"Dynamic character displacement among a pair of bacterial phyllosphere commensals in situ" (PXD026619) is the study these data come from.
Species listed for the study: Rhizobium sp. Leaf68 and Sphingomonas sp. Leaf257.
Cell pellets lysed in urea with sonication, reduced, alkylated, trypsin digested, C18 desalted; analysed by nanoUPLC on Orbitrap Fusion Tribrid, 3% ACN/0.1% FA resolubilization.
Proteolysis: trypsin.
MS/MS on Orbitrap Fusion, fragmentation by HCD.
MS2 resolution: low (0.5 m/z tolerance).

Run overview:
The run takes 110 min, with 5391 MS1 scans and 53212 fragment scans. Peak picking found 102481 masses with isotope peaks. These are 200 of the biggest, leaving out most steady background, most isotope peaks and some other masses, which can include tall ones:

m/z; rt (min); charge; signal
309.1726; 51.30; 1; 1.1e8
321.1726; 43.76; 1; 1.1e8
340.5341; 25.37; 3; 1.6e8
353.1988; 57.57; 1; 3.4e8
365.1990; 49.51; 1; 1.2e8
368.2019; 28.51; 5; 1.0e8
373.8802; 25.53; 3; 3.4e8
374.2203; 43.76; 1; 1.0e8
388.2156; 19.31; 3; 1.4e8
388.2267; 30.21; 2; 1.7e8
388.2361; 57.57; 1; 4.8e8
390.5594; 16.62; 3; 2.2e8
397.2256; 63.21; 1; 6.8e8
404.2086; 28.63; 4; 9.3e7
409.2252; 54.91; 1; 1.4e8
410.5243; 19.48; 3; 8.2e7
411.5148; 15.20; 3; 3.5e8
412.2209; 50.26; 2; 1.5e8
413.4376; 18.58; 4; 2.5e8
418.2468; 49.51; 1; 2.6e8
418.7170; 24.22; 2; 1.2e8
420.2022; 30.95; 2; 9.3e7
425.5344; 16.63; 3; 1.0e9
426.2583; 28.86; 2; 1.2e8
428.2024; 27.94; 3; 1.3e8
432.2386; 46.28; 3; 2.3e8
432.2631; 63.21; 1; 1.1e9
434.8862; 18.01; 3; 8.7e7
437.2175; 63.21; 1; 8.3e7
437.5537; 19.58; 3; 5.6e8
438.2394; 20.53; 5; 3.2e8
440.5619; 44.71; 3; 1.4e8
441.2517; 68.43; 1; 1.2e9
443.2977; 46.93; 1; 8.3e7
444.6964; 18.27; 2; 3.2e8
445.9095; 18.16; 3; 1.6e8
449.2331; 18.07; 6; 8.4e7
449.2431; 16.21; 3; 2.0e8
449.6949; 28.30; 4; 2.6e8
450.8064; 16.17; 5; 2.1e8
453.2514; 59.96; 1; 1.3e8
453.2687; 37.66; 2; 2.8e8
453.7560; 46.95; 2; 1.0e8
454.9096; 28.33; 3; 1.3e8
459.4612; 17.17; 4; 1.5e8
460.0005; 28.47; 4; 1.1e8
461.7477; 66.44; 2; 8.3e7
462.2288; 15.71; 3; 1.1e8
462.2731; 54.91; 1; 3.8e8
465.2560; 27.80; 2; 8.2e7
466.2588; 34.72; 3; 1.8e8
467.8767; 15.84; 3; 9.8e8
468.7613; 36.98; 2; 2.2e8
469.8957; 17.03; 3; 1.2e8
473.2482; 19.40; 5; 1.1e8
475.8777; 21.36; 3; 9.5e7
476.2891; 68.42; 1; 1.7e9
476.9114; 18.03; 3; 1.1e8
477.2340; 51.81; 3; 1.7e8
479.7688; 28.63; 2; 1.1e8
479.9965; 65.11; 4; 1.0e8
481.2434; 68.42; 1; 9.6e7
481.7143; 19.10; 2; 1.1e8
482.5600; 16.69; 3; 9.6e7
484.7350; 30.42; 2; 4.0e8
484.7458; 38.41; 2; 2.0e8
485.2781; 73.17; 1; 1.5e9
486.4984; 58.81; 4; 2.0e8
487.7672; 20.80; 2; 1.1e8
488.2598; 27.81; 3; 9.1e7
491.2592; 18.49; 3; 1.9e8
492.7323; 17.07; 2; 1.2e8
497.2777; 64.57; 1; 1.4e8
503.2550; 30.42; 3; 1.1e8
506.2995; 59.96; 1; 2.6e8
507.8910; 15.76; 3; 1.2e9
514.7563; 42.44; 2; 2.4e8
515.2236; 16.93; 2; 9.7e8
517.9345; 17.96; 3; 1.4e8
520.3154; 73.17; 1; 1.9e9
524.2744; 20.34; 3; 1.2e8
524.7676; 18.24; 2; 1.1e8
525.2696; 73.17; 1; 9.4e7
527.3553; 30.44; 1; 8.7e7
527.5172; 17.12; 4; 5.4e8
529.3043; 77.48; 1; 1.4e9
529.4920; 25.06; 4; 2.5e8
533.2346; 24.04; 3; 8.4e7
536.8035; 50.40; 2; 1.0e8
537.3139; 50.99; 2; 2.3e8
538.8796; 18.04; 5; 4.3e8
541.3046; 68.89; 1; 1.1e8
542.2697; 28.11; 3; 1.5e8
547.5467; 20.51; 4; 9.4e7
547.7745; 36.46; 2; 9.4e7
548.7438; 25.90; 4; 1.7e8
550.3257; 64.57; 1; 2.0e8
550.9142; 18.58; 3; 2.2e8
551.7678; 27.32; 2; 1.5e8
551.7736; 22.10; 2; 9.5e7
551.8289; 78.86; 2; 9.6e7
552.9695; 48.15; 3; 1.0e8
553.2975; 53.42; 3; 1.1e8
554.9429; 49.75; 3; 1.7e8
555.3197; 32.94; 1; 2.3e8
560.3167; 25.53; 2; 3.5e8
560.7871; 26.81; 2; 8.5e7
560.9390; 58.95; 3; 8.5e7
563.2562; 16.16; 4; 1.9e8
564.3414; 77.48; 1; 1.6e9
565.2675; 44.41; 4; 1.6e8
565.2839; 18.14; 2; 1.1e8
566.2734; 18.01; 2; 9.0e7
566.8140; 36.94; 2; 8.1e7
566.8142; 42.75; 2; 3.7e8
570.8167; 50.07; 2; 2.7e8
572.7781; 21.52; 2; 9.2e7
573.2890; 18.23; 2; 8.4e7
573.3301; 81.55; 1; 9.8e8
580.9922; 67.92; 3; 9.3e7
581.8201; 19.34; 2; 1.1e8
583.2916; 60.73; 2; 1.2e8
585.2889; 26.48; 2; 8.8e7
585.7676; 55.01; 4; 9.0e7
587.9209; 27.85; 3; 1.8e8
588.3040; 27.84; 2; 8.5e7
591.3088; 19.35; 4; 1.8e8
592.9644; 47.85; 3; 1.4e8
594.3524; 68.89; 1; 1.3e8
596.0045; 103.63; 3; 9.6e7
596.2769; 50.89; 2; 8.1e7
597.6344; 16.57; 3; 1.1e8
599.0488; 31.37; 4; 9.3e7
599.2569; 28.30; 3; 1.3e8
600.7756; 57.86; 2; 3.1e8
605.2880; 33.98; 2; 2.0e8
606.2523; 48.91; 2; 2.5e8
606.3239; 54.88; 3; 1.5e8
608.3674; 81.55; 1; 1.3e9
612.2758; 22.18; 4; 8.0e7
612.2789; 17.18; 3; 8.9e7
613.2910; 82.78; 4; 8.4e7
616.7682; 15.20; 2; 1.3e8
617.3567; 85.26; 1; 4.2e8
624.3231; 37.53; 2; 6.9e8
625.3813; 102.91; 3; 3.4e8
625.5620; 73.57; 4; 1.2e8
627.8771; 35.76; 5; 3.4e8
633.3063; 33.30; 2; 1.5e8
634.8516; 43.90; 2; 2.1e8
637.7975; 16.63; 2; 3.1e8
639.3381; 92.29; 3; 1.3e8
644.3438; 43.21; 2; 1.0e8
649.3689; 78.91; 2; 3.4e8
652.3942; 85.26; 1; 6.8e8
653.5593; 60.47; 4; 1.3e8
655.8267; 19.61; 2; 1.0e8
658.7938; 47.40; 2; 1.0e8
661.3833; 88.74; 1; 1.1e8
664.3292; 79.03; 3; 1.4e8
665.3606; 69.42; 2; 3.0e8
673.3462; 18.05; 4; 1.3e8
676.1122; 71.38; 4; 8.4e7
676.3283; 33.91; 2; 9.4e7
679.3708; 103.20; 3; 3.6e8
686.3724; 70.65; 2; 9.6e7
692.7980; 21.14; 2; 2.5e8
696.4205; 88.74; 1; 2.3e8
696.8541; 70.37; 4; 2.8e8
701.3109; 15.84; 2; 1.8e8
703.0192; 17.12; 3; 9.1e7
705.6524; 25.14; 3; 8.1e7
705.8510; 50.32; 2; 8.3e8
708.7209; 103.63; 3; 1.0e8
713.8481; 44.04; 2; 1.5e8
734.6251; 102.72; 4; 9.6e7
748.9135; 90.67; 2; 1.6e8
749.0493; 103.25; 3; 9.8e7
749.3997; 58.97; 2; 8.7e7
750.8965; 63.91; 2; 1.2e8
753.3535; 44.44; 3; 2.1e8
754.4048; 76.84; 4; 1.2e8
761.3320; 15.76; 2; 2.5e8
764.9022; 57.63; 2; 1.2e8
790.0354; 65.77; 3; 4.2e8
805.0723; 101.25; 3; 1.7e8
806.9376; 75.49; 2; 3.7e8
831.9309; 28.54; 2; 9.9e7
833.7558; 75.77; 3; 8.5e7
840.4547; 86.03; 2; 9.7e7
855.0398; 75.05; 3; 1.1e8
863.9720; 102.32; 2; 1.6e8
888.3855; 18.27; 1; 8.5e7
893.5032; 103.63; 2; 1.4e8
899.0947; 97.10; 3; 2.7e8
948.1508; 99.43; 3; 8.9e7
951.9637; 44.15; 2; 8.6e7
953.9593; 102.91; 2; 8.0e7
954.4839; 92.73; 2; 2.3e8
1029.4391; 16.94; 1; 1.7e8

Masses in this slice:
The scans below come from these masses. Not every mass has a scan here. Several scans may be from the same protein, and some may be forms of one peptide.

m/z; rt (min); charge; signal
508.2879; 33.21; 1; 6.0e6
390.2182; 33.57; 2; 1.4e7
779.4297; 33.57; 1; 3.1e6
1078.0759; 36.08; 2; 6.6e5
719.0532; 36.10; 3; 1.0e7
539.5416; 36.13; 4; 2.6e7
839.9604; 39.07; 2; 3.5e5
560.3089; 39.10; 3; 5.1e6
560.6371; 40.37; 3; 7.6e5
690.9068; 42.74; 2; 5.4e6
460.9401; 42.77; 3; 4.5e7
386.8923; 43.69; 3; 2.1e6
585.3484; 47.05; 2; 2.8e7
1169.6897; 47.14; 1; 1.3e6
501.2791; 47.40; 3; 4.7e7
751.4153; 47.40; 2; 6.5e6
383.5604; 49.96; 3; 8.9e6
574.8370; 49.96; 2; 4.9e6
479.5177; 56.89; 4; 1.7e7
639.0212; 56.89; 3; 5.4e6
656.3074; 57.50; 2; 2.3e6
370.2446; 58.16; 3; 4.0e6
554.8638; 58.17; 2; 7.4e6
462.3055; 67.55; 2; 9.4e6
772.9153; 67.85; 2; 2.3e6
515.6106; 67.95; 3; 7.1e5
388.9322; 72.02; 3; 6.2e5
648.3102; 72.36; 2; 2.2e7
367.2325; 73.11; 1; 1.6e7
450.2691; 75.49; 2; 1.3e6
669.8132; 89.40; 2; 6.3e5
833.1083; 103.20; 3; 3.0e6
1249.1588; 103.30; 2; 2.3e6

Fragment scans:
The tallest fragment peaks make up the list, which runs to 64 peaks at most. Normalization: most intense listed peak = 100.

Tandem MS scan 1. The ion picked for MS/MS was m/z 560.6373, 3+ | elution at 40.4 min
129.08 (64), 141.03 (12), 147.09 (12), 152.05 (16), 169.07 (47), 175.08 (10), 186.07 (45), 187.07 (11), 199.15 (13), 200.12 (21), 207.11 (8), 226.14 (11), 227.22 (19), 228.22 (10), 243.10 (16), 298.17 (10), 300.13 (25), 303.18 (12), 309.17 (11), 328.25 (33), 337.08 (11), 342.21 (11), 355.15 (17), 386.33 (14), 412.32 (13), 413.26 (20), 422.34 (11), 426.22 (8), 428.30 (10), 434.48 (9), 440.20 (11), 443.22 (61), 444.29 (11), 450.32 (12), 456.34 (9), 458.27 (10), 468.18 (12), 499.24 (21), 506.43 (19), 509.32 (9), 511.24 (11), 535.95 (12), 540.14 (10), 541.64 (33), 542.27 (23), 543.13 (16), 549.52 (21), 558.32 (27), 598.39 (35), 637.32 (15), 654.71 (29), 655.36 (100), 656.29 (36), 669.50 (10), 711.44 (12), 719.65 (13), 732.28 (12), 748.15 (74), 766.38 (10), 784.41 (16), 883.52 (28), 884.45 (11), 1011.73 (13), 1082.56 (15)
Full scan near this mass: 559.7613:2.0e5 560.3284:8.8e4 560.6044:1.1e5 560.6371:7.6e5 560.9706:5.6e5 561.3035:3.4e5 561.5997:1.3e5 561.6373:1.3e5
What it could be:
1. GQGEIIAKVEPN[Deamidated]GPAAK: very strong, 98%
Fragment ions:
147.09 → y1
386.33 → y4
443.22 → y5
558.32 → y6
655.36 → y7
328.25 → y7(2+)
784.41 → y8
883.52 → y9
506.43 → y10(2+)
1082.56 → y11
719.65 → y14(2+)
748.15 → y15(2+)
186.07 → b2
243.10 → b3
669.50 → b7
129.08 → y1-H2O
200.12 → y2-H2O
426.22 → y5-NH3
637.32 → y7-H2O
169.07 → b2-NH3
226.14 → b3-NH3
355.15 → b4-NH3
541.64 → y11(2+) or y16(3+)
598.39 → y12(2+) or b6
444.29 → y5 isotope
656.29 → y7 isotope
884.45 → y9 isotope

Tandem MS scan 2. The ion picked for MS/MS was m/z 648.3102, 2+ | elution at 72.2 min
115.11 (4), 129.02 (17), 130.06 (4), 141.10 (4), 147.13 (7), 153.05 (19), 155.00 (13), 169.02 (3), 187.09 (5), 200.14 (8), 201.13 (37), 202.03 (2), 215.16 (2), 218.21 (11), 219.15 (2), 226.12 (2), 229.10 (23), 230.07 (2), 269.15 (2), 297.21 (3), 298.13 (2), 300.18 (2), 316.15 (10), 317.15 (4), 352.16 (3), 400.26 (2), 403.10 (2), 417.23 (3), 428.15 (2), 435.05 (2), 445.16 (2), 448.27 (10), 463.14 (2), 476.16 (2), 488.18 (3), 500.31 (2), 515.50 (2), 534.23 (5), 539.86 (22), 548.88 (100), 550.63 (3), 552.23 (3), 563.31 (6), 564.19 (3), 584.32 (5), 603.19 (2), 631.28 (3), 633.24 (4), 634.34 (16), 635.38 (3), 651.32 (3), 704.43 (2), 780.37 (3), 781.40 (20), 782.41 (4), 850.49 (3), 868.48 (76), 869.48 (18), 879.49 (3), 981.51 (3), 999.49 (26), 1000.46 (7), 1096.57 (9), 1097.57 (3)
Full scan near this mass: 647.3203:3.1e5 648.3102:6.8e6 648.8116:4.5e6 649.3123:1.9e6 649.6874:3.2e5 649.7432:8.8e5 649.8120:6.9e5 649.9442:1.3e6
What it could be:
1. AGAPMSFADMVAK: very strong, 99%
Fragment ions:
147.13 → y1
218.21 → y2
448.27 → y4
563.31 → y5
634.34 → y6
781.40 → y7
868.48 → y8
999.49 → y9
1096.57 → y10
548.88 → y10(2+)
584.32 → y11(2+)
129.02 → b2
200.14 → b3
297.21 → b4
428.15 → b5
201.13 → y2-NH3
300.18 → y3-NH3
850.49 → y8-H2O
981.51 → y9-H2O
539.86 → y10-H2O(2+)
269.15 → a4
400.26 → a5
635.38 → y6 isotope
782.41 → y7 isotope
869.48 → y8 isotope
1000.46 → y9 isotope
1097.57 → y10 isotope

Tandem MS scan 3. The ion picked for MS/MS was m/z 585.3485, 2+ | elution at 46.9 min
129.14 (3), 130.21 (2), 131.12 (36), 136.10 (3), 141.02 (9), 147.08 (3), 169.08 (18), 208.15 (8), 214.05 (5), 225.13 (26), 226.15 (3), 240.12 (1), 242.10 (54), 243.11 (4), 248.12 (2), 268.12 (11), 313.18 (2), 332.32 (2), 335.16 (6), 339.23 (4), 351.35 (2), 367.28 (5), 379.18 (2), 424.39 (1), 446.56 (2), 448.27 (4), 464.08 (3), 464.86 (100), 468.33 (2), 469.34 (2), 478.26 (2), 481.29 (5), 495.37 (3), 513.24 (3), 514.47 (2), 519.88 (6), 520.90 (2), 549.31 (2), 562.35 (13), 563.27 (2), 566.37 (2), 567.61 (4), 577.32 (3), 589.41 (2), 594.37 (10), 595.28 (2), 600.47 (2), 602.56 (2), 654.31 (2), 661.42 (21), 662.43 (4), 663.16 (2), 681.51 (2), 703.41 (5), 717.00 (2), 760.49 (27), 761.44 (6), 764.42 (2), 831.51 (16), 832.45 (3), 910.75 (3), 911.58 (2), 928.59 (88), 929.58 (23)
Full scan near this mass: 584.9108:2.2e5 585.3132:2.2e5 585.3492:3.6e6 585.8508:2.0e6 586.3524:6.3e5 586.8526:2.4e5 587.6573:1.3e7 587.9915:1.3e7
What it could be:
1. LQPAVVNISTK: very strong, 99%
Fragment ions:
147.08 → y1
248.12 → y2
335.16 → y3
448.27 → y4
562.35 → y5
661.42 → y6
760.49 → y7
831.51 → y8
928.59 → y9
464.86 → y9(2+)
242.10 → b2
339.23 → b3
129.14 → y1-H2O
225.13 → b2-NH3
481.29 → a5
563.27 → y5 isotope
662.43 → y6 isotope
761.44 → y7 isotope
832.45 → y8 isotope
929.58 → y9 isotope

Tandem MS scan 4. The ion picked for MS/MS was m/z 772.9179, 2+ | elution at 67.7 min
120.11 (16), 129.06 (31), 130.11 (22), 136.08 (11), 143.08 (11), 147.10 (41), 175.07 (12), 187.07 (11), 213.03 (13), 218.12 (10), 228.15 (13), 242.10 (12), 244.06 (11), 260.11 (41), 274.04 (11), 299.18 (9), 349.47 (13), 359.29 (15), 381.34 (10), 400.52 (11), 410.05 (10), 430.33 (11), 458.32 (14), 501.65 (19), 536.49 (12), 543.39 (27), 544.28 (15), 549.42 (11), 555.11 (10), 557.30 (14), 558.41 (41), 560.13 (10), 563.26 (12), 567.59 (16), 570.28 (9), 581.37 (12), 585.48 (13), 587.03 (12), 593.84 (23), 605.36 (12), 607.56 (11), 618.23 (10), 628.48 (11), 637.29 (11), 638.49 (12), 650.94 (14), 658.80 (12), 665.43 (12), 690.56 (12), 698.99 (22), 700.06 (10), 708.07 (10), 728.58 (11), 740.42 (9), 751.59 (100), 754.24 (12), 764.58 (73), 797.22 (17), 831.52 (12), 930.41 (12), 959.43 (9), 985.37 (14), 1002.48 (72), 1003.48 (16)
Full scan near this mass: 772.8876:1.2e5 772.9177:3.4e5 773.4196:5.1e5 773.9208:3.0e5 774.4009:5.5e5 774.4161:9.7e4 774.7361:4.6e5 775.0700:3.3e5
What it could be:
1. [Carbamyl]-VVGRDETSDLAVLK: strong, 85%
Fragment ions:
147.10 → y1
260.11 → y2
359.29 → y3
430.33 → y4
543.39 → y5
143.08 → b1
242.10 → b2
299.18 → b3
570.28 → b5
1002.48 → b9
558.41 → b10(2+)
129.06 → y1-H2O
985.37 → b9-NH3
1003.48 → b9 isotope

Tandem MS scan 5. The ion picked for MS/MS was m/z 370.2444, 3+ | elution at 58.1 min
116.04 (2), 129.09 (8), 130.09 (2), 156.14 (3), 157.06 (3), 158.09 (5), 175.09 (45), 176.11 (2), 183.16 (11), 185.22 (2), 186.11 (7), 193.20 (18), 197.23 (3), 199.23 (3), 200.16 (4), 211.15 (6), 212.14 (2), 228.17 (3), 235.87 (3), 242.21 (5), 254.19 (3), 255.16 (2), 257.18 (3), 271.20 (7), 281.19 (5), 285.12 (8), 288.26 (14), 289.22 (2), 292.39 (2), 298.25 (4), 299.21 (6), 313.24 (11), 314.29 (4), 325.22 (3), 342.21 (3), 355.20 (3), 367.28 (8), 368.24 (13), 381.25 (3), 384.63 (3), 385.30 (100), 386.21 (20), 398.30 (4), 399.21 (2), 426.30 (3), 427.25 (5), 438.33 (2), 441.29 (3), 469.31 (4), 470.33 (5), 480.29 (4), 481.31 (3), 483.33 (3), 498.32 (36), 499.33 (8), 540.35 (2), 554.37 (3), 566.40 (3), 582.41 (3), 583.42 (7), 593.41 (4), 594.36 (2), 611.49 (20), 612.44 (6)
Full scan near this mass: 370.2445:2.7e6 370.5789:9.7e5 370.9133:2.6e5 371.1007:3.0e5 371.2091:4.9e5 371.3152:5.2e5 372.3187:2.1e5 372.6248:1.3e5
What it could be:
1. GKIAGALIPLR: very strong, 99%
Fragment ions:
175.09 → y1
288.26 → y2
385.30 → y3
193.20 → y3(2+)
186.11 → b2
299.21 → b3
427.25 → b5
368.24 → y3-NH3
281.19 → b3-H2O
498.32 → y4 or b6
611.49 → y5 or b7
386.21 → y3 isotope

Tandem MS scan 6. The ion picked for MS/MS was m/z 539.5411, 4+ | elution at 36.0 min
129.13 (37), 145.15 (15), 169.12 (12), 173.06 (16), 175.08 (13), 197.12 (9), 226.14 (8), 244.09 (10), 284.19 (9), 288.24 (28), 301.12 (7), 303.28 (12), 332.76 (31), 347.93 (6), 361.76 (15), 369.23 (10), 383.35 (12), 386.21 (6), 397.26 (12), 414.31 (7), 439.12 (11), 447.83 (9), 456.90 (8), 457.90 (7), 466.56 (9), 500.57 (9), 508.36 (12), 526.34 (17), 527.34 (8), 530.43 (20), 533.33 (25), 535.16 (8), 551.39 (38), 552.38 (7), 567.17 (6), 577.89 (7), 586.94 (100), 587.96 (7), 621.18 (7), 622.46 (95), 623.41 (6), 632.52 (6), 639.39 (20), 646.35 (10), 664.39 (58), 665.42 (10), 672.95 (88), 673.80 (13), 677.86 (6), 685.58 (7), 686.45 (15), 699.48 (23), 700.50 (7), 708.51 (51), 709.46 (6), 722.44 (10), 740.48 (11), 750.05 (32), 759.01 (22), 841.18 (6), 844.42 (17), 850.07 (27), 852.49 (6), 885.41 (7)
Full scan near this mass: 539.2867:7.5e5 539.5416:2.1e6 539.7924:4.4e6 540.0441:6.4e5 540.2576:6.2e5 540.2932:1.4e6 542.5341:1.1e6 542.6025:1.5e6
What it could be:
1. GGKPVSLTATAATRPSNEELR: very strong, 99%
Fragment ions:
175.08 → y1
288.24 → y2
844.42 → y7
551.39 → y9(2+)
586.94 → y10(2+)
622.46 → y11(2+)
672.95 → y12(2+)
708.51 → y13(2+)
759.01 → y14(2+)
526.34 → b6
639.39 → b7
740.48 → b8
456.90 → b10(2+)
577.89 → y10-H2O(2+)
699.48 → y13-H2O(2+)
750.05 → y14-H2O(2+)
850.07 → y16-H2O(2+)
226.14 → b3-NH3
508.36 → b6-H2O
722.44 → b8-H2O
447.83 → b10-H2O(2+)
535.16 → precursor-H2O(4+)
527.34 → b6 isotope

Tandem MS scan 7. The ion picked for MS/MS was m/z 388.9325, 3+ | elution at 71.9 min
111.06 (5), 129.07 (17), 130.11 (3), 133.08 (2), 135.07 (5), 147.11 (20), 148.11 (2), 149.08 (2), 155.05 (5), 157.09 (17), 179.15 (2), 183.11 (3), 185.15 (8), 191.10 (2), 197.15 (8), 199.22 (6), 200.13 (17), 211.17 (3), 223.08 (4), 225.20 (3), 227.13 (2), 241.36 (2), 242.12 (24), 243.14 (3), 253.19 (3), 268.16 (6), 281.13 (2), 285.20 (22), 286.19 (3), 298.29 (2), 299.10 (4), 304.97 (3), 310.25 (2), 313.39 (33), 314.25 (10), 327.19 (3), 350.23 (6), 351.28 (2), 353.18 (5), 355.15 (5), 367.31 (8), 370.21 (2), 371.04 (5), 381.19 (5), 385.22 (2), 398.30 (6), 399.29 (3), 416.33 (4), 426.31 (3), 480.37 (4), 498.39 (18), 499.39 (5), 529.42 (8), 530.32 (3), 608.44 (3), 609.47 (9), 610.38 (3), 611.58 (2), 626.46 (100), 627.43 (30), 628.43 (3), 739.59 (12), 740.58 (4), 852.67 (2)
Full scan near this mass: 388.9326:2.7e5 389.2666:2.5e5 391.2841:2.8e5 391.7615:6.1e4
What it could be:
1. IAGALIPLRIK: very strong, 99%
Fragment ions:
147.11 → y1
416.33 → y3
529.42 → y4
626.46 → y5
739.59 → y6
852.67 → y7
185.15 → b2
242.12 → b3
426.31 → b5
129.07 → y1-H2O
609.47 → y5-NH3
157.09 → a2 or b4(2+)
285.20 → a4 or y7(3+)
313.39 → b4 or y5(2+)
530.32 → y4 isotope
610.38 → y5-NH3 isotope
627.43 → y5 isotope
740.58 → y6 isotope

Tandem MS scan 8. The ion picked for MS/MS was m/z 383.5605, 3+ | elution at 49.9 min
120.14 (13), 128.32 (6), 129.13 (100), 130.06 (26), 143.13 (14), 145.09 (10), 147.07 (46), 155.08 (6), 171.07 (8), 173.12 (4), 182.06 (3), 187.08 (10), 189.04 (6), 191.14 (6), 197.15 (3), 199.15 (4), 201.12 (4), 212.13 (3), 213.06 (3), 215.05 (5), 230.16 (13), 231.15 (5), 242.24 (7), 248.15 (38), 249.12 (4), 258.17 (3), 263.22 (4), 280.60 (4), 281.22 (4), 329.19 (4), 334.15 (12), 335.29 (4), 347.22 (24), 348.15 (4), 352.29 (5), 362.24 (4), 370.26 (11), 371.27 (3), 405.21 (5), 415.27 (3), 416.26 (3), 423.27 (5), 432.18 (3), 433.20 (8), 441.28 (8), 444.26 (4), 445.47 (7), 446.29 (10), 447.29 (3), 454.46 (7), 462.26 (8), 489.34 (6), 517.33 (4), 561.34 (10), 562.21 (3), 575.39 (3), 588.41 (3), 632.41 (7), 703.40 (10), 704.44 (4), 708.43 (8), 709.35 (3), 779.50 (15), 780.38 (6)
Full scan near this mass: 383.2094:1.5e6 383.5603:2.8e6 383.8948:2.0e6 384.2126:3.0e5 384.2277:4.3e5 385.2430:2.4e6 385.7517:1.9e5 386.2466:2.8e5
What it could be:
1. AGLKAFDVVTK: very strong, 99%
Fragment ions:
147.07 → y1
248.15 → y2
347.22 → y3
446.29 → y4
561.34 → y5
281.22 → y5(2+)
708.43 → y6
779.50 → y7
129.13 → b2
242.24 → b3
370.26 → b4
441.28 → b5
588.41 → b6
703.40 → b7
230.16 → y2-H2O
329.19 → y3-H2O
423.27 → b5-H2O
120.14 → immonium F
371.27 → b4 isotope
447.29 → y4 isotope
562.21 → y5 isotope
704.44 → b7 isotope
709.35 → y6 isotope
780.38 → y7 isotope

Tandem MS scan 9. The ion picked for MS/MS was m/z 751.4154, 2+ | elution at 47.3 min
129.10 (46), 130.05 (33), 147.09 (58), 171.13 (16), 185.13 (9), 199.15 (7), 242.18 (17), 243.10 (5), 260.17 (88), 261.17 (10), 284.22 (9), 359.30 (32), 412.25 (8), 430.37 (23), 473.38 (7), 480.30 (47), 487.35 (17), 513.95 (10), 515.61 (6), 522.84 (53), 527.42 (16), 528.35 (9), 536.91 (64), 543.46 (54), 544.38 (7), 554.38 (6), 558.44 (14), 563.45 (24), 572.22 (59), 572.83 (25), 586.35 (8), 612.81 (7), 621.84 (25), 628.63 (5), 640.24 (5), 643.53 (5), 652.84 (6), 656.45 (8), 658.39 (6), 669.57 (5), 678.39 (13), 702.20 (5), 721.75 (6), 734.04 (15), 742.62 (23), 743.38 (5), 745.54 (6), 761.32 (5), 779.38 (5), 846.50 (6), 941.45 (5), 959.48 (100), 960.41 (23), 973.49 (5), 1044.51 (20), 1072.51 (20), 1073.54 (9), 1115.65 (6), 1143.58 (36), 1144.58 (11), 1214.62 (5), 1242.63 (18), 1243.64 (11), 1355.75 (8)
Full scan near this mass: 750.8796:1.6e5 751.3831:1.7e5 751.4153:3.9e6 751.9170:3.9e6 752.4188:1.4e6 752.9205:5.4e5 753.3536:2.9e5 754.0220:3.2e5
Compared with scan 4, the neutral mass is about 43.01 Da lighter. Recurring here: that scan's y1, y2, y3, y4 and y5. Shifted by that mass: that scan's b2 to 199.15, b5 to 527.42, b9 to 959.48.
What it could be:
1. VVGRDETSDLAVLK: very strong, 99%
Fragment ions:
147.09 → y1
260.17 → y2
359.30 → y3
430.37 → y4
543.46 → y5
658.39 → y6
745.54 → y7
846.50 → y8
652.84 → y12(2+)
702.20 → y13(2+)
199.15 → b2
412.25 → b4
527.42 → b5
656.45 → b6
959.48 → b9
480.30 → b9(2+)
1072.51 → b10
1143.58 → b11
572.22 → b11(2+)
1242.63 → b12
621.84 → b12(2+)
1355.75 → b13
678.39 → b13(2+)
129.10 → y1-H2O
242.18 → y2-H2O
643.53 → y12-H2O(2+)
941.45 → b9-H2O
171.13 → a2
1044.51 → a10
1115.65 → a11
1214.62 → a12
536.91 → b10(2+) or y10-H2O(2+)
742.62 → precursor-H2O(2+)
544.38 → y5 isotope
960.41 → b9 isotope
1144.58 → b11 isotope
1243.64 → b12 isotope

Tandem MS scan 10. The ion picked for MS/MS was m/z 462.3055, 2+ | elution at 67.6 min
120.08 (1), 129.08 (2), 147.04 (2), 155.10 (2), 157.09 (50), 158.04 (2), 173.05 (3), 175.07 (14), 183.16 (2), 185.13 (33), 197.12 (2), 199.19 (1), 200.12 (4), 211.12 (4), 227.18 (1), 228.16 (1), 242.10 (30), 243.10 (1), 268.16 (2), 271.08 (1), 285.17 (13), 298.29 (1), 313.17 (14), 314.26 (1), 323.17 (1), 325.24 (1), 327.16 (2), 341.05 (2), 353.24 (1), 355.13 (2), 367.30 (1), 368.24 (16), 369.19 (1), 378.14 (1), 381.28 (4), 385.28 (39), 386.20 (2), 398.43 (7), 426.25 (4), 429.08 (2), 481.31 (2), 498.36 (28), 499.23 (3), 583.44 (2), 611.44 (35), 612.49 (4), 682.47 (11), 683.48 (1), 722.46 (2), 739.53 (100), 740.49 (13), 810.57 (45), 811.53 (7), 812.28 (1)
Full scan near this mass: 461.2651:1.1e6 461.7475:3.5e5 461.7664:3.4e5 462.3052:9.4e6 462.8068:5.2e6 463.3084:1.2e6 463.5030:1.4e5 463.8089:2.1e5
Relative to scan 5, the neutral mass is about 185.11 Da lighter. The peaks in common include scan 5's y1 and y3. Moved by the same mass: scan 5's b5 to 242.10 (b3 here).
What it could be:
1. IAGALIPLR: very strong, 99%
Fragment ions:
175.07 → y1
385.28 → y3
498.36 → y4
611.44 → y5
682.47 → y6
739.53 → y7
810.57 → y8
185.13 → b2
242.10 → b3
313.17 → b4
426.25 → b5
368.24 → y3-NH3
157.09 → a2
285.17 → a4
369.19 → y3-NH3 isotope
386.20 → y3 isotope
499.23 → y4 isotope
612.49 → y5 isotope
683.48 → y6 isotope
740.49 → y7 isotope
811.53 → y8 isotope

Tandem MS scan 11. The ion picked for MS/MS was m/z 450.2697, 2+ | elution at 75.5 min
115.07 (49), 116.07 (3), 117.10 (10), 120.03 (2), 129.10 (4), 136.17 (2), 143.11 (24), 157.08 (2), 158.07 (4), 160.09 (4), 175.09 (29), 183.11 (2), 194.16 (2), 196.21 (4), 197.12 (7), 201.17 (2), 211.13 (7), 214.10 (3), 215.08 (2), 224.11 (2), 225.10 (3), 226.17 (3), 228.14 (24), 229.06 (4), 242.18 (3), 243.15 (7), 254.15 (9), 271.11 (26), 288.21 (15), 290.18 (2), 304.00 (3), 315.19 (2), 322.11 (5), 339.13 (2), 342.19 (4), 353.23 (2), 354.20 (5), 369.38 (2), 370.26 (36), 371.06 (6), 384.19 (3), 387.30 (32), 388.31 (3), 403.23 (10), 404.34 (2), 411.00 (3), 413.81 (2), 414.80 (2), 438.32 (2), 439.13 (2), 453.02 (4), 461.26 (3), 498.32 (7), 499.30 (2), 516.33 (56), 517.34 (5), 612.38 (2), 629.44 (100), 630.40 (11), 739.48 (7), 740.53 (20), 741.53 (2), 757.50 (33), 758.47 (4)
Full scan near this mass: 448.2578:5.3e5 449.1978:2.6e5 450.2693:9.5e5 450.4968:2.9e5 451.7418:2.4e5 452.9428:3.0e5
What it could be:
1. [Carbamyl]-VQLEVLR: strong, 90%
Fragment ions:
175.09 → y1
288.21 → y2
387.30 → y3
516.33 → y4
629.44 → y5
315.19 → y5(2+)
757.50 → y6
143.11 → b1
271.11 → b2
384.19 → b3
157.08 → y1-H2O
158.07 → y1-NH3
498.32 → y4-H2O
739.48 → y6-H2O
740.53 → y6-NH3
254.15 → b2-NH3
115.07 → a1
243.15 → a2
370.26 → y3-NH3 or y6-H2O(2+)
388.31 → y3 isotope
517.34 → y4 isotope
630.40 → y5 isotope
741.53 → y6-NH3 isotope
758.47 → y6 isotope

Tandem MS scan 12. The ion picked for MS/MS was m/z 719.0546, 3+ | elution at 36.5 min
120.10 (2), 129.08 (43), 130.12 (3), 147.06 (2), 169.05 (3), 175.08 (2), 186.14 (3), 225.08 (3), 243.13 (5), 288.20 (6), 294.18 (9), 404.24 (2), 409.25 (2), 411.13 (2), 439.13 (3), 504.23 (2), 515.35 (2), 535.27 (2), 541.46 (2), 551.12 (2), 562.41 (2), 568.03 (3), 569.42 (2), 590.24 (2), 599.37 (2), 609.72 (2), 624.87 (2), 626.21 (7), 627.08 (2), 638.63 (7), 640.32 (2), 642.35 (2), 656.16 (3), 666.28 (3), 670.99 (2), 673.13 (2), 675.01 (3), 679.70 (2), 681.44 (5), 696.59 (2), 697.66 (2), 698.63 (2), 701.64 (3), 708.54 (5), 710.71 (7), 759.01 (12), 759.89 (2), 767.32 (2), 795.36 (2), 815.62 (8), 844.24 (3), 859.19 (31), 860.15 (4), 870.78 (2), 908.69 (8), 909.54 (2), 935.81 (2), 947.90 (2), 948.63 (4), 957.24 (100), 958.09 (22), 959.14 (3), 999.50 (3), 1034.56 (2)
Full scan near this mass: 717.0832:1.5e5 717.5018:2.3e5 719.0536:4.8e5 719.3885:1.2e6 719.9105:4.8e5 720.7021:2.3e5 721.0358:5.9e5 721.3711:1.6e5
The same neutral mass as scan 6, in a different charge state. Recurring here: that scan's y1, y2, y7, y13(2+) and y14(2+).
What it could be:
1. GGKPVSLTATAATRPSNEELR: very strong, 99%
Fragment ions:
175.08 → y1
288.20 → y2
844.24 → y7
708.54 → y13(2+)
759.01 → y14(2+)
815.62 → y15(2+)
859.19 → y16(2+)
908.69 → y17(2+)
957.24 → y18(2+)
243.13 → b3
439.13 → b5
225.08 → b3-H2O

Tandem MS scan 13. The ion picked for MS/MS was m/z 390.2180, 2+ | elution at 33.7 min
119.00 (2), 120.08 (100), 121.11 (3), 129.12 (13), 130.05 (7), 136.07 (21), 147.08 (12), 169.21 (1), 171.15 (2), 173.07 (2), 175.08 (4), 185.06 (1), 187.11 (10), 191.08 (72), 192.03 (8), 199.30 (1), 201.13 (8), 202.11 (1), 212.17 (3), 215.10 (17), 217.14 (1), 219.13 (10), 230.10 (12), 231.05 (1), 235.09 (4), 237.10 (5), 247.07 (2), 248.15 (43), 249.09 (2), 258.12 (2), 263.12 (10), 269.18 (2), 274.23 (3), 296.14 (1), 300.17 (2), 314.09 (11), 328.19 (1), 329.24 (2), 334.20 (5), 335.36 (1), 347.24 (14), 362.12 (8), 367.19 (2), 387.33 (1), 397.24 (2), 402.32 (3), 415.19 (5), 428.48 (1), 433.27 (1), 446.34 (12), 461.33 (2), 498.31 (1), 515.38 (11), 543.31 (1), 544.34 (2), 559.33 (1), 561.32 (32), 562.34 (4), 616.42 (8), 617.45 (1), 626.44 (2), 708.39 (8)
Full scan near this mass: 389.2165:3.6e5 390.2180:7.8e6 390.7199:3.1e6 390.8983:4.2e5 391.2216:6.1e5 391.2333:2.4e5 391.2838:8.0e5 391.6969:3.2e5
Relative to scan 8, this peptide measures about 369.24 Da lighter. Recurring here: that scan's y1, y2, y3, y4, y5 and y6. Shifted by that mass: that scan's b6 to 219.13 (b2 here), b7 to 334.20 (b3 here).
What it could be:
1. AFDVVTK: very strong, 99%
Fragment ions:
147.08 → y1
248.15 → y2
347.24 → y3
446.34 → y4
561.32 → y5
708.39 → y6
219.13 → b2
334.20 → b3
129.12 → y1-H2O
230.10 → y2-H2O
329.24 → y3-H2O
201.13 → b2-H2O
415.19 → b4-H2O
191.08 → a2
120.08 → immonium F
562.34 → y5 isotope

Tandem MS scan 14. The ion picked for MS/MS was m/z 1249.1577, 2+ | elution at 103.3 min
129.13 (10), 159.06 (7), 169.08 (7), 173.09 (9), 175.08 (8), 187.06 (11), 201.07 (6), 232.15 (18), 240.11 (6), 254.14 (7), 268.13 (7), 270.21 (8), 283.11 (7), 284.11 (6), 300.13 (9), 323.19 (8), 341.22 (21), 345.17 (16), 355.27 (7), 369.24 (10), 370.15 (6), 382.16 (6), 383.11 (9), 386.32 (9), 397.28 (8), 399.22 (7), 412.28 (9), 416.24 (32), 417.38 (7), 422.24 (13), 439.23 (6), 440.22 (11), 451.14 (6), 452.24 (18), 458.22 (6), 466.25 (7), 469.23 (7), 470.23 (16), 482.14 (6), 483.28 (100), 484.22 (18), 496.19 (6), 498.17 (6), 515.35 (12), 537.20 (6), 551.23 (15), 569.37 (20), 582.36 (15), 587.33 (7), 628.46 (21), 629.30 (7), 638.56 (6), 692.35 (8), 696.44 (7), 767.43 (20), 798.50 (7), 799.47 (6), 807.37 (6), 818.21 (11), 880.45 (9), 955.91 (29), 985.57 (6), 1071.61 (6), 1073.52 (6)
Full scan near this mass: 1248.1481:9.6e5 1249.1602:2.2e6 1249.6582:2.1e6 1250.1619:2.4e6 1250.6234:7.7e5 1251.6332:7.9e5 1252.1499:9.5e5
What it could be:
1. VNGQSVTPEQTLSYLIANVPPGGR: strong, 90%
Fragment ions:
175.08 → y1
232.15 → y2
386.32 → y4
483.28 → y5
582.36 → y6
696.44 → y7
767.43 → y8
880.45 → y9
399.22 → b4
369.24 → y4-NH3
466.25 → y5-NH3
254.14 → b3-NH3
382.16 → b4-NH3
469.23 → b5-NH3
458.22 → a5
484.22 → y5 isotope

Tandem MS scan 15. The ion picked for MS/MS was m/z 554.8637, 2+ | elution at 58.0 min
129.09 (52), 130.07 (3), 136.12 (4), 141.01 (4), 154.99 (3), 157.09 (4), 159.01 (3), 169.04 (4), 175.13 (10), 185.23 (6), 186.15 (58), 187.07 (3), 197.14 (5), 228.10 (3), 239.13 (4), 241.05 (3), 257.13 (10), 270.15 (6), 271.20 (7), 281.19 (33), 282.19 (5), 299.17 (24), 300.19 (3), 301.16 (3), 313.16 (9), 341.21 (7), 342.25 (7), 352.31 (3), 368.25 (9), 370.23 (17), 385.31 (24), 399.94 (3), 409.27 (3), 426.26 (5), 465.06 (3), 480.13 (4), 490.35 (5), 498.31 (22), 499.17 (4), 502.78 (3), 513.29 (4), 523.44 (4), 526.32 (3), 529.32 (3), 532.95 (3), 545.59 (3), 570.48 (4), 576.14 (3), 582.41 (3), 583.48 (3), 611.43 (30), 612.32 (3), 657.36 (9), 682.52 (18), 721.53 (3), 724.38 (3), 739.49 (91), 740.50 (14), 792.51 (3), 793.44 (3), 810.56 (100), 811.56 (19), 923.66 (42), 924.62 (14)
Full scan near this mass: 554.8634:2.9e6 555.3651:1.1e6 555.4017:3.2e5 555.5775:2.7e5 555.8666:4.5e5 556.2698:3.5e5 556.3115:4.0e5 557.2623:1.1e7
The same neutral mass as scan 5, in a different charge state and at about the same time. Recurring here: that scan's b2, b3, y1 and y3.
What it could be:
1. GKIAGALIPLR: very strong, 99%
Fragment ions:
175.13 → y1
385.31 → y3
682.52 → y6
739.49 → y7
810.56 → y8
923.66 → y9
526.32 → y10(2+)
186.15 → b2
299.17 → b3
370.23 → b4
157.09 → y1-H2O
368.25 → y3-NH3
721.53 → y7-H2O
792.51 → y8-H2O
169.04 → b2-NH3
281.19 → b3-H2O
352.31 → b4-H2O
409.27 → b5-H2O
342.25 → a4
498.31 → y4 or b6
611.43 → y5 or b7
740.50 → y7 isotope
811.56 → y8 isotope
924.62 → y9 isotope

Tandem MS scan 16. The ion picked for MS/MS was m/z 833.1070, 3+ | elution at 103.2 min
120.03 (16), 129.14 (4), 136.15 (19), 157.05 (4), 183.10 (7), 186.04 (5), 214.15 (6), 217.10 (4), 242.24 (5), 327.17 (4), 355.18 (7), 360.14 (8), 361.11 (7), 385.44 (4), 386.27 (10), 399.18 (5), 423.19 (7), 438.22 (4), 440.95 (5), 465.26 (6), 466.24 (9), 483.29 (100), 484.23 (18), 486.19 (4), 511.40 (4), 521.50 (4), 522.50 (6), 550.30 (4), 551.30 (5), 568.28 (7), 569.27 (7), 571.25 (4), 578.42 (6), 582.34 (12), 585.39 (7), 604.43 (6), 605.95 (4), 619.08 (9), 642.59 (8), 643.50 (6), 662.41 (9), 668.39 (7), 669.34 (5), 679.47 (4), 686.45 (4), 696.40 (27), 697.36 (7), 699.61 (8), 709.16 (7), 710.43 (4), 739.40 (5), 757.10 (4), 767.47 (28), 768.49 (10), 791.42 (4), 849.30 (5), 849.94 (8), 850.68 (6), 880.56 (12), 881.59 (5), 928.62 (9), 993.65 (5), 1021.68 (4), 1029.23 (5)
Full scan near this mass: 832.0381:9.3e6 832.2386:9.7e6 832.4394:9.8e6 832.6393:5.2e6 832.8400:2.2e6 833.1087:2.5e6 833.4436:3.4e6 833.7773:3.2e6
Same neutral mass as scan 14, at another charge and at about the same time. Shared peaks include that scan's b4, y4, y5, y6, y7, y8 and y9.
What it could be:
1. VNGQSVTPEQTLSYLIANVPPGGR: very strong, 99%
Fragment ions:
386.27 → y4
483.29 → y5
582.34 → y6
696.40 → y7
767.47 → y8
880.56 → y9
993.65 → y10
399.18 → b4
486.19 → b5
585.39 → b6
686.45 → b7
465.26 → y5-H2O
466.24 → y5-NH3
568.28 → b6-NH3
668.39 → b7-H2O
619.08 → b12-H2O(2+)
662.41 → b13-H2O(2+)
136.15 → immonium Y
484.23 → y5 isotope
697.36 → y7 isotope
768.49 → y8 isotope
881.59 → y9 isotope

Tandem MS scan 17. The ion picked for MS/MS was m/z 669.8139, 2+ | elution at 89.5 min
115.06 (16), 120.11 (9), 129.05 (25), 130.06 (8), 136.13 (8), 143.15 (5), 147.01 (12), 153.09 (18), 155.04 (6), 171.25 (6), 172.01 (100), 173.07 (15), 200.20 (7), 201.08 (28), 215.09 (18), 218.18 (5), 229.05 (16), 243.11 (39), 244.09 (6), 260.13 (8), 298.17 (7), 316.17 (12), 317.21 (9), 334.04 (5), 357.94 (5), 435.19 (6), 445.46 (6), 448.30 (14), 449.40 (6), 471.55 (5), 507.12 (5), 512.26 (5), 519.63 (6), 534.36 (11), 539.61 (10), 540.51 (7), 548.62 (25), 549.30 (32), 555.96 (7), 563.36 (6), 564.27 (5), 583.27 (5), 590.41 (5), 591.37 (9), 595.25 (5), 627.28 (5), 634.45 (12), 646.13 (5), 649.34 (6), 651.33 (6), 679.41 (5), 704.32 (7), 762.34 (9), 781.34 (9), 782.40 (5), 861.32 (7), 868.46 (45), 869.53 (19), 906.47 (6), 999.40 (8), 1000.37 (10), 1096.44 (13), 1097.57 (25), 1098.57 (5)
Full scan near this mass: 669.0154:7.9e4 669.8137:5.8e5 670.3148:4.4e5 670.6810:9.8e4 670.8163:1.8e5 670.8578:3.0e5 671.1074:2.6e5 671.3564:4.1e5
Compared with scan 2, the neutral mass is about 43.01 Da heavier. The peaks in common include that scan's y2, y4, y5, y6, y7, y8, y9 and y10. Moved by the same mass: scan 2's b2 to 172.01, b3 to 243.11.
What it could be:
1. [Carbamyl]-AGAPMSFADMVAK: strong, 90%
Fragment ions:
147.01 → y1
218.18 → y2
448.30 → y4
563.36 → y5
634.45 → y6
781.34 → y7
868.46 → y8
999.40 → y9
1096.44 → y10
115.06 → b1
172.01 → b2
243.11 → b3
129.05 → y1-H2O
200.20 → y2-H2O
201.08 → y2-NH3
215.09 → a3
120.11 → immonium F
449.40 → y4 isotope
782.40 → y7 isotope
869.53 → y8 isotope

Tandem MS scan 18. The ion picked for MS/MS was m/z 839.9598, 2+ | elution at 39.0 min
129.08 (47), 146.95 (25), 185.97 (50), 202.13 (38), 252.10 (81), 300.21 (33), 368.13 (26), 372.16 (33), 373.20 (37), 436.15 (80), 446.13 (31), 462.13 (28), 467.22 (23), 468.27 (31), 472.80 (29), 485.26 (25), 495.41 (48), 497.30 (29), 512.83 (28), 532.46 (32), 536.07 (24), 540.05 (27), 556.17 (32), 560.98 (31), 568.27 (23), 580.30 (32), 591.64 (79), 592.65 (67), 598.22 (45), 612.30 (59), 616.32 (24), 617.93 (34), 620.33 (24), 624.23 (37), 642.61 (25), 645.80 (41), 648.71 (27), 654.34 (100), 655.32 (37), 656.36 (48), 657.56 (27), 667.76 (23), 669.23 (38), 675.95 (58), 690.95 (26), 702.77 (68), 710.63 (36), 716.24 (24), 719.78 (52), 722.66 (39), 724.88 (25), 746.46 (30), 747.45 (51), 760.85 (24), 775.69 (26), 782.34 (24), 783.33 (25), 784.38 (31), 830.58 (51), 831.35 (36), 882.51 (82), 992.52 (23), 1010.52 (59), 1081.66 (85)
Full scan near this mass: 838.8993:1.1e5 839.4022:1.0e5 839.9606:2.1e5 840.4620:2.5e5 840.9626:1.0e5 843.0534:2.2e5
Relative to scan 1, the neutral mass is about 0.99 Da lighter. The peaks in common include scan 1's b2, b7 and y1.
What it could be:
1. GQGEIIAKVEPNGPAAK: very strong, 99%
Fragment ions:
146.95 → y1
654.34 → y7
783.33 → y8
882.51 → y9
1010.52 → y10
1081.66 → y11
747.45 → y15(2+)
185.97 → b2
372.16 → b4
485.26 → b5
598.22 → b6
669.23 → b7
129.08 → y1-H2O
368.13 → y4-H2O
992.52 → y10-H2O
467.22 → b5-H2O
580.30 → b6-H2O
655.32 → y7 isotope

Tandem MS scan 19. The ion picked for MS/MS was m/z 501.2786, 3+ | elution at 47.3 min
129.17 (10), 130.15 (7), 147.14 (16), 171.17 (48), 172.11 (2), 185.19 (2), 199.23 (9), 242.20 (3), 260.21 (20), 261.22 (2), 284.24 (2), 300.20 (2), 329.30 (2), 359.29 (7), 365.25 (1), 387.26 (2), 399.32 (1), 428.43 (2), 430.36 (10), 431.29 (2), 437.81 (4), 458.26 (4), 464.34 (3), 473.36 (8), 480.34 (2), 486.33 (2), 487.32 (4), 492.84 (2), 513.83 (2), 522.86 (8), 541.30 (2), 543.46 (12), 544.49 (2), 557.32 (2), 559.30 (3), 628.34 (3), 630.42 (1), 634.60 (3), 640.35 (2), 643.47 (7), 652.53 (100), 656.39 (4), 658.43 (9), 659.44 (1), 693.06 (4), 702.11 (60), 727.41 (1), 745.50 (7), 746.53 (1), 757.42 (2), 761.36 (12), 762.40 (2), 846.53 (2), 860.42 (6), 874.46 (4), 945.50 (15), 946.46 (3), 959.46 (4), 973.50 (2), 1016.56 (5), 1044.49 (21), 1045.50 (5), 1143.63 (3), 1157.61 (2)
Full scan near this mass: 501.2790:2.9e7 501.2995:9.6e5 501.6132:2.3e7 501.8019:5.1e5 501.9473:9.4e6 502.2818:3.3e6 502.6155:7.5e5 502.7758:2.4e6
The same neutral mass as scan 9, at another charge and at about the same time. Shared peaks include scan 9's y3, y4, y5, y6, y7, y8, y12(2+) and y13(2+).
What it could be:
1. VVGRDETSDLAVLK: very strong, 99%
Fragment ions:
147.14 → y1
260.21 → y2
359.29 → y3
430.36 → y4
543.46 → y5
658.43 → y6
745.50 → y7
846.53 → y8
652.53 → y12(2+)
702.11 → y13(2+)
199.23 → b2
656.39 → b6
757.42 → b7
959.46 → b9
1143.63 → b11
129.17 → y1-H2O
242.20 → y2-H2O
643.47 → y12-H2O(2+)
693.06 → y13-H2O(2+)
171.17 → a2
628.34 → a6
431.29 → y4 isotope
544.49 → y5 isotope
659.44 → y6 isotope
746.53 → y7 isotope

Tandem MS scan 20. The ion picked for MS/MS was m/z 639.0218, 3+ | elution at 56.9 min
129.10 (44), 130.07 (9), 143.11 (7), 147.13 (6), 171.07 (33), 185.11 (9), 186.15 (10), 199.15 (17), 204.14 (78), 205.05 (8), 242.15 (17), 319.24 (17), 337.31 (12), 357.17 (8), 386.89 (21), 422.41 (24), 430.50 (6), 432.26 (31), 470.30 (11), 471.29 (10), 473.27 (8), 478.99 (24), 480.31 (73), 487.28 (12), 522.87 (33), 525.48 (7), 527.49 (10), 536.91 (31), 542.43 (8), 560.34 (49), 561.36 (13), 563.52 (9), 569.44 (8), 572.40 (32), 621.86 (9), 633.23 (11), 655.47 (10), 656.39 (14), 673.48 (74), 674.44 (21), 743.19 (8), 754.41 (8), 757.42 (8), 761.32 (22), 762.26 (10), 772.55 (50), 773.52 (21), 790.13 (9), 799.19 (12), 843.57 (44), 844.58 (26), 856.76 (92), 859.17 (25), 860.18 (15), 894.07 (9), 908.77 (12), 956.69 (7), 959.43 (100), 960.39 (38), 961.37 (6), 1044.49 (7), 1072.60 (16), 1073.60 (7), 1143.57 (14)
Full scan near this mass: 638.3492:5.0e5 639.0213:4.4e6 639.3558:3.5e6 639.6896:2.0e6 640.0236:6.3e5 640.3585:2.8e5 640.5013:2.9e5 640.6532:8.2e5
Compared with scan 9, the neutral mass is about 413.23 Da heavier. Shared peaks include scan 9's b2, b6, b9, b9(2+), b10, b11, b11(2+) and y1. Moved by the same mass, divided by the ion's charge: scan 9's y2 to 673.48 (y6 here), y3 to 772.55 (y7 here), y4 to 843.57 (y8 here), y5 to 956.69 (y9 here), y12(2+) to 859.17 (y16(2+) here).
What it could be:
1. VVGRDETSDLAVLKIDGK: very strong, 99%
Fragment ions:
147.13 → y1
204.14 → y2
319.24 → y3
432.26 → y4
560.34 → y5
673.48 → y6
337.31 → y6(2+)
772.55 → y7
843.57 → y8
422.41 → y8(2+)
956.69 → y9
478.99 → y9(2+)
859.17 → y16(2+)
908.77 → y17(2+)
199.15 → b2
656.39 → b6
757.42 → b7
959.43 → b9
480.31 → b9(2+)
1072.60 → b10
1143.57 → b11
572.40 → b11(2+)
799.19 → b15(2+)
856.76 → b16(2+)
129.10 → y1-H2O
186.15 → y2-H2O
542.43 → y5-H2O
655.47 → y6-H2O
754.41 → y7-H2O
563.52 → b11-H2O(2+)
790.13 → b15-H2O(2+)
171.07 → a2
386.89 → y7(2+) or y11(3+)
633.23 → precursor-H2O(3+)
561.36 → y5 isotope
674.44 → y6 isotope
773.52 → y7 isotope
844.58 → y8 isotope
960.39 → b9 isotope
1073.60 → b10 isotope

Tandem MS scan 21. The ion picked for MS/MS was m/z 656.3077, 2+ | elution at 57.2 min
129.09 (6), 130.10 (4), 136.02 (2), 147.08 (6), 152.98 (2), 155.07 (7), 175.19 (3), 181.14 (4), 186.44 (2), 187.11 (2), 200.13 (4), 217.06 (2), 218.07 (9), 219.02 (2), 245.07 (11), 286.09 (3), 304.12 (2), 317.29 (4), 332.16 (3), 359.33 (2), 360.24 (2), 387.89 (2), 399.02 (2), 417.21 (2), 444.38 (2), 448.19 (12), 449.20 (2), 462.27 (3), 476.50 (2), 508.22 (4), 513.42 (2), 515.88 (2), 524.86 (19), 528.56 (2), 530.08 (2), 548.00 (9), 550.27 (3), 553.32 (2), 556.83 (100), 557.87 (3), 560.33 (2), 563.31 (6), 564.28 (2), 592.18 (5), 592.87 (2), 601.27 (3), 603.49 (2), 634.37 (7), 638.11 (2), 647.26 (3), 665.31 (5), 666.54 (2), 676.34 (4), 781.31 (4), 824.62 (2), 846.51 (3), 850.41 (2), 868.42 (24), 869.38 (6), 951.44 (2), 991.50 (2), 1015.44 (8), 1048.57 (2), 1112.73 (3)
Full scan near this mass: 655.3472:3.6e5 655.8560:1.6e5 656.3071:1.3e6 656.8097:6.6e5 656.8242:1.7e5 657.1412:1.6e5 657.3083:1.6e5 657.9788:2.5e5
Relative to scan 2, this peptide measures about 15.99 Da heavier. The peaks in common include scan 2's y1, y2, y4, y5, y6, y7 and y8. Moved by the same mass, divided by the ion's charge: scan 2's y9 to 1015.44, y10(2+) to 556.83.
What it could be:
1. AGAPM[Oxidation]SFADMVAK: very strong, 99%
Fragment ions:
147.08 → y1
218.07 → y2
317.29 → y3
448.19 → y4
563.31 → y5
634.37 → y6
781.31 → y7
868.42 → y8
1015.44 → y9
508.22 → y9(2+)
556.83 → y10(2+)
850.41 → y8-H2O
548.00 → y10-H2O(2+)
449.20 → y4 isotope
564.28 → y5 isotope
869.38 → y8 isotope

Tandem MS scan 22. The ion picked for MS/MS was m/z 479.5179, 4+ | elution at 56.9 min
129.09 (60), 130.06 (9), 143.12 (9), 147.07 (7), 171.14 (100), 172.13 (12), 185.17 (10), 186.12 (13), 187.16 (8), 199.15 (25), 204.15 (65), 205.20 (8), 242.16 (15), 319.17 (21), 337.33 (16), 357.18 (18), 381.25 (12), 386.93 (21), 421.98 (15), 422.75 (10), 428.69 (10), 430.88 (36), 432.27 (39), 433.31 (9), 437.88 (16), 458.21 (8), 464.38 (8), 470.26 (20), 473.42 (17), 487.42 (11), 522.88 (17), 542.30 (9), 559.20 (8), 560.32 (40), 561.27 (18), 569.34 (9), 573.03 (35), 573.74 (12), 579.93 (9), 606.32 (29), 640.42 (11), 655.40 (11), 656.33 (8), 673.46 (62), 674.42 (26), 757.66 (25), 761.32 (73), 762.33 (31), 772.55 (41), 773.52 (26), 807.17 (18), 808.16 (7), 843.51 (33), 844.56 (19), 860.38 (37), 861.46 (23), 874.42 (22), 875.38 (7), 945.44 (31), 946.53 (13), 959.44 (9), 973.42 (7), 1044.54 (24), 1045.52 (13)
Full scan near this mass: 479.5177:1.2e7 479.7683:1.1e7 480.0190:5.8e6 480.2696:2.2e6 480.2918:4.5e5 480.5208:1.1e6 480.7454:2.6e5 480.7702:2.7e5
The same neutral mass as scan 20, at another charge and at about the same time. The peaks in common include that scan's y2, y3, y4, y5, y6, y6(2+), y7 and y8.
What it could be:
1. VVGRDETSDLAVLKIDGK: very strong, 99%
Fragment ions:
147.07 → y1
204.15 → y2
319.17 → y3
432.27 → y4
560.32 → y5
673.46 → y6
337.33 → y6(2+)
772.55 → y7
843.51 → y8
579.93 → y11(2+)
606.32 → y17(3+)
199.15 → b2
959.44 → b9
129.09 → y1-H2O
186.12 → y2-H2O
542.30 → y5-H2O
655.40 → y6-H2O
171.14 → a2
386.93 → y7(2+) or y11(3+)
433.31 → y4 isotope
561.27 → y5 isotope
674.42 → y6 isotope
773.52 → y7 isotope
844.56 → y8 isotope

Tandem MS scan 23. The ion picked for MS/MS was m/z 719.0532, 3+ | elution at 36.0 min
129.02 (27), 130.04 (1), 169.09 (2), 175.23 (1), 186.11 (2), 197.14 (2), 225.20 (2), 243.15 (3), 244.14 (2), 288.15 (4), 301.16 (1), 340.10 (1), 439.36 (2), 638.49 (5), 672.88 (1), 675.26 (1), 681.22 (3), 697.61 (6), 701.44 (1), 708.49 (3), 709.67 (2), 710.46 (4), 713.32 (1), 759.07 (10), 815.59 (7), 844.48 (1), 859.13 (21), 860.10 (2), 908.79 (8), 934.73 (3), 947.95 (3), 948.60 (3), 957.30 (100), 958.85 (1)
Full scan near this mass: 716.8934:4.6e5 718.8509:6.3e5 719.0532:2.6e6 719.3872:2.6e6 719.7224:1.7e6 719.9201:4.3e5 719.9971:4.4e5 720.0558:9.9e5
Same neutral mass as scan 6, at another charge and at about the same time. Shared peaks include scan 6's y2, y13(2+) and y14(2+).
What it could be:
1. GGKPVSLTATAATRPSNEELR: very strong, 99%
Fragment ions:
288.15 → y2
708.49 → y13(2+)
759.07 → y14(2+)
815.59 → y15(2+)
859.13 → y16(2+)
908.79 → y17(2+)
957.30 → y18(2+)
638.49 → y18(3+)
681.22 → y19(3+)
243.15 → b3
934.73 → b19(2+)
947.95 → y18-H2O(2+)

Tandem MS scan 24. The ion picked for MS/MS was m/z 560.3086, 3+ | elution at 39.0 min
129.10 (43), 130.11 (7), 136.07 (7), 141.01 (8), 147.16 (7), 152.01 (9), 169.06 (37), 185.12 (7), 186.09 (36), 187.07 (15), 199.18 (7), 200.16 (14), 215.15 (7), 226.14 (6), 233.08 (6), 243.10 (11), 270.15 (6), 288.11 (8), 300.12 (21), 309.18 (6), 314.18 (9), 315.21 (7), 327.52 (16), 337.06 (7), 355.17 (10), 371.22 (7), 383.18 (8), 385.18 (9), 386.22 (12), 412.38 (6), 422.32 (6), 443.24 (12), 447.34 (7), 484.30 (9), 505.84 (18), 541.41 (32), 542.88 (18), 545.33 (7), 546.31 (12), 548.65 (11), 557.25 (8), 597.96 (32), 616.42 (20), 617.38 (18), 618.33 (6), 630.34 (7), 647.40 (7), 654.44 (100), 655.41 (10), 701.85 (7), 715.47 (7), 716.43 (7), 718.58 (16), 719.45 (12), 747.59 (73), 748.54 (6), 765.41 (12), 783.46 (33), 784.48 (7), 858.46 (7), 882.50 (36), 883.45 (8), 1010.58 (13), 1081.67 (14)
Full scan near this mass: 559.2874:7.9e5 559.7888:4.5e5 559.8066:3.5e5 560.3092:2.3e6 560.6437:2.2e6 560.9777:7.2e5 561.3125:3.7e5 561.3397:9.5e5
Same neutral mass as scan 18, in a different charge state and at about the same time. The peaks in common include that scan's b2, y1, y8, y9, y10, y11 and y15(2+).
What it could be:
1. GQGEIIAKVEPNGPAAK: very strong, 99%
Fragment ions:
147.16 → y1
386.22 → y4
443.24 → y5
557.25 → y6
783.46 → y8
882.50 → y9
1010.58 → y10
505.84 → y10(2+)
1081.67 → y11
541.41 → y11(2+)
597.96 → y12(2+)
747.59 → y15(2+)
186.09 → b2
243.10 → b3
647.40 → b13(2+)
129.10 → y1-H2O
200.16 → y2-H2O
765.41 → y8-H2O
383.18 → y8-H2O(2+)
169.06 → b2-NH3
226.14 → b3-NH3
355.17 → b4-NH3
215.15 → a3
654.44 → y7 or y13(2+)
784.48 → y8 isotope
883.45 → y9 isotope

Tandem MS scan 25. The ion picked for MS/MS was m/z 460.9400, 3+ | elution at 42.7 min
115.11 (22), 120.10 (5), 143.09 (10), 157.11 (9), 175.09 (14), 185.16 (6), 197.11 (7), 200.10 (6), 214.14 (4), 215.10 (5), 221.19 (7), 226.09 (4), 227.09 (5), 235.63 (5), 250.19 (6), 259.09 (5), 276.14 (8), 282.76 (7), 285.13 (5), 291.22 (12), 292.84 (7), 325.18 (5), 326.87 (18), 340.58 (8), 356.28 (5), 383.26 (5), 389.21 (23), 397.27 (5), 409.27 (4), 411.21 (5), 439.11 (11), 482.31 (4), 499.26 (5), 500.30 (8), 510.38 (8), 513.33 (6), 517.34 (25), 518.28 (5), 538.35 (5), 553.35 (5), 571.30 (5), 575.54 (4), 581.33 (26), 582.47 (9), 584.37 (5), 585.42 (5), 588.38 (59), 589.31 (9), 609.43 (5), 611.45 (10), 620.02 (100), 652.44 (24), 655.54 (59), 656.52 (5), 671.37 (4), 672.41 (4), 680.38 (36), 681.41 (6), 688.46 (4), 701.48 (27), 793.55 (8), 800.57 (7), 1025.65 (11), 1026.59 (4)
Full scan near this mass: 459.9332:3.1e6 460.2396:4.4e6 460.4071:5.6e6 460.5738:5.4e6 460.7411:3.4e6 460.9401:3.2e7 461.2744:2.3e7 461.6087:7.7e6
What it could be:
1. AAGRPQVLAQITR: very strong, 99%
Fragment ions:
175.09 → y1
276.14 → y2
389.21 → y3
517.34 → y4
588.38 → y5
701.48 → y6
800.57 → y7
1025.65 → y9
513.33 → y9(2+)
620.02 → y11(2+)
655.54 → y12(2+)
143.09 → b2
200.10 → b3
356.28 → b4
581.33 → b6
291.22 → b6(2+)
680.38 → b7
340.58 → b7(2+)
793.55 → b8
397.27 → b8(2+)
157.11 → y1-H2O
500.30 → y4-NH3
571.30 → y5-NH3
115.11 → a2
652.44 → a7
518.28 → y4 isotope
582.47 → b6 isotope
589.31 → y5 isotope
681.41 → b7 isotope
1026.59 → y9 isotope

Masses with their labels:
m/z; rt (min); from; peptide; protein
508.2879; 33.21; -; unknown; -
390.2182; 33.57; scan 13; AFDVVTK; Do family serine endopeptidase (A0ABU5LQ70)
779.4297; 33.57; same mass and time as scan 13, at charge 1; AFDVVTK; Do family serine endopeptidase (A0ABU5LQ70)
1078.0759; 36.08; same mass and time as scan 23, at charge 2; GGKPVSLTATAATRPSNEELR; Do family serine endopeptidase (A0ABU5LQ70)
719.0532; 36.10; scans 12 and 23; GGKPVSLTATAATRPSNEELR; Do family serine endopeptidase (A0ABU5LQ70)
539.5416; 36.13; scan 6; GGKPVSLTATAATRPSNEELR; Do family serine endopeptidase (A0ABU5LQ70)
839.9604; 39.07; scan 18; GQGEIIAKVEPNGPAAK; Do family serine endopeptidase (A0ABU5LQ70)
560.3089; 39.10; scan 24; GQGEIIAKVEPNGPAAK; Do family serine endopeptidase (A0ABU5LQ70)
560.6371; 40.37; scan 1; GQGEIIAKVEPN[Deamidated]GPAAK; Do family serine endopeptidase (A0ABU5LQ70)
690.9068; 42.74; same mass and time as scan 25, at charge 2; AAGRPQVLAQITR; a variant or close relative of Do family serine endopeptidase (A0ABU5LQ70)
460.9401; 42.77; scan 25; AAGRPQVLAQITR; a variant or close relative of Do family serine endopeptidase (A0ABU5LQ70)
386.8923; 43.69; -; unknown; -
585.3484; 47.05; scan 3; LQPAVVNISTK; Do family serine endopeptidase (A0ABU5LQ70)
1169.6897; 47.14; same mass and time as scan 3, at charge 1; LQPAVVNISTK; Do family serine endopeptidase (A0ABU5LQ70)
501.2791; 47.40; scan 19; VVGRDETSDLAVLK; Do family serine endopeptidase (A0ABU5LQ70)
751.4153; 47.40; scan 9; VVGRDETSDLAVLK; Do family serine endopeptidase (A0ABU5LQ70)
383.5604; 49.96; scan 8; AGLKAFDVVTK; Do family serine endopeptidase (A0ABU5LQ70)
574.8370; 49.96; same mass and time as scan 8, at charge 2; AGLKAFDVVTK; Do family serine endopeptidase (A0ABU5LQ70)
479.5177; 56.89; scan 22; VVGRDETSDLAVLKIDGK; Do family serine endopeptidase (A0ABU5LQ70)
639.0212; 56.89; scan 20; VVGRDETSDLAVLKIDGK; Do family serine endopeptidase (A0ABU5LQ70)
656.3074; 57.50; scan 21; AGAPM[Oxidation]SFADMVAK; Do family serine endopeptidase (A0ABU5LQ70)
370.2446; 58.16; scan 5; GKIAGALIPLR; Do family serine endopeptidase (A0ABU5LQ70)
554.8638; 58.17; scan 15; GKIAGALIPLR; Do family serine endopeptidase (A0ABU5LQ70)
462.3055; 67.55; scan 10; IAGALIPLR; Do family serine endopeptidase (A0ABU5LQ70)
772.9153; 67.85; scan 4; [Carbamyl]-VVGRDETSDLAVLK; Do family serine endopeptidase (A0ABU5LQ70)
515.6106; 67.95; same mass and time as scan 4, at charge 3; [Carbamyl]-VVGRDETSDLAVLK; Do family serine endopeptidase (A0ABU5LQ70)
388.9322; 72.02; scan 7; IAGALIPLRIK; Do family serine endopeptidase (A0ABU5LQ70)
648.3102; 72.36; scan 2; AGAPMSFADMVAK; Do family serine endopeptidase (A0ABU5LQ70)
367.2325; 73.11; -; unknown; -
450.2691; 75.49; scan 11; [Carbamyl]-VQLEVLR; a variant or close relative of Do family serine endopeptidase (A0ABU5LQ70)
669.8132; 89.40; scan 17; [Carbamyl]-AGAPMSFADMVAK; Do family serine endopeptidase (A0ABU5LQ70)
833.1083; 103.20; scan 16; VNGQSVTPEQTLSYLIANVPPGGR; Do family serine endopeptidase (A0ABU5LQ70)
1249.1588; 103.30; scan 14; VNGQSVTPEQTLSYLIANVPPGGR; Do family serine endopeptidase (A0ABU5LQ70)

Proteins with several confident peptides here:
- Scans 1, 2, 3, 4, 5, 6, 7, 8, 9, 10, 11, 12, 13, 14, 15, 16, 17, 18, 19, 20, 21, 22, 23, 24 and 25: 14 peptides of Do family serine endopeptidase (N4G62_08630, A0ABU5LQ70, Sphingomonas sanguinis) or of its close relatives.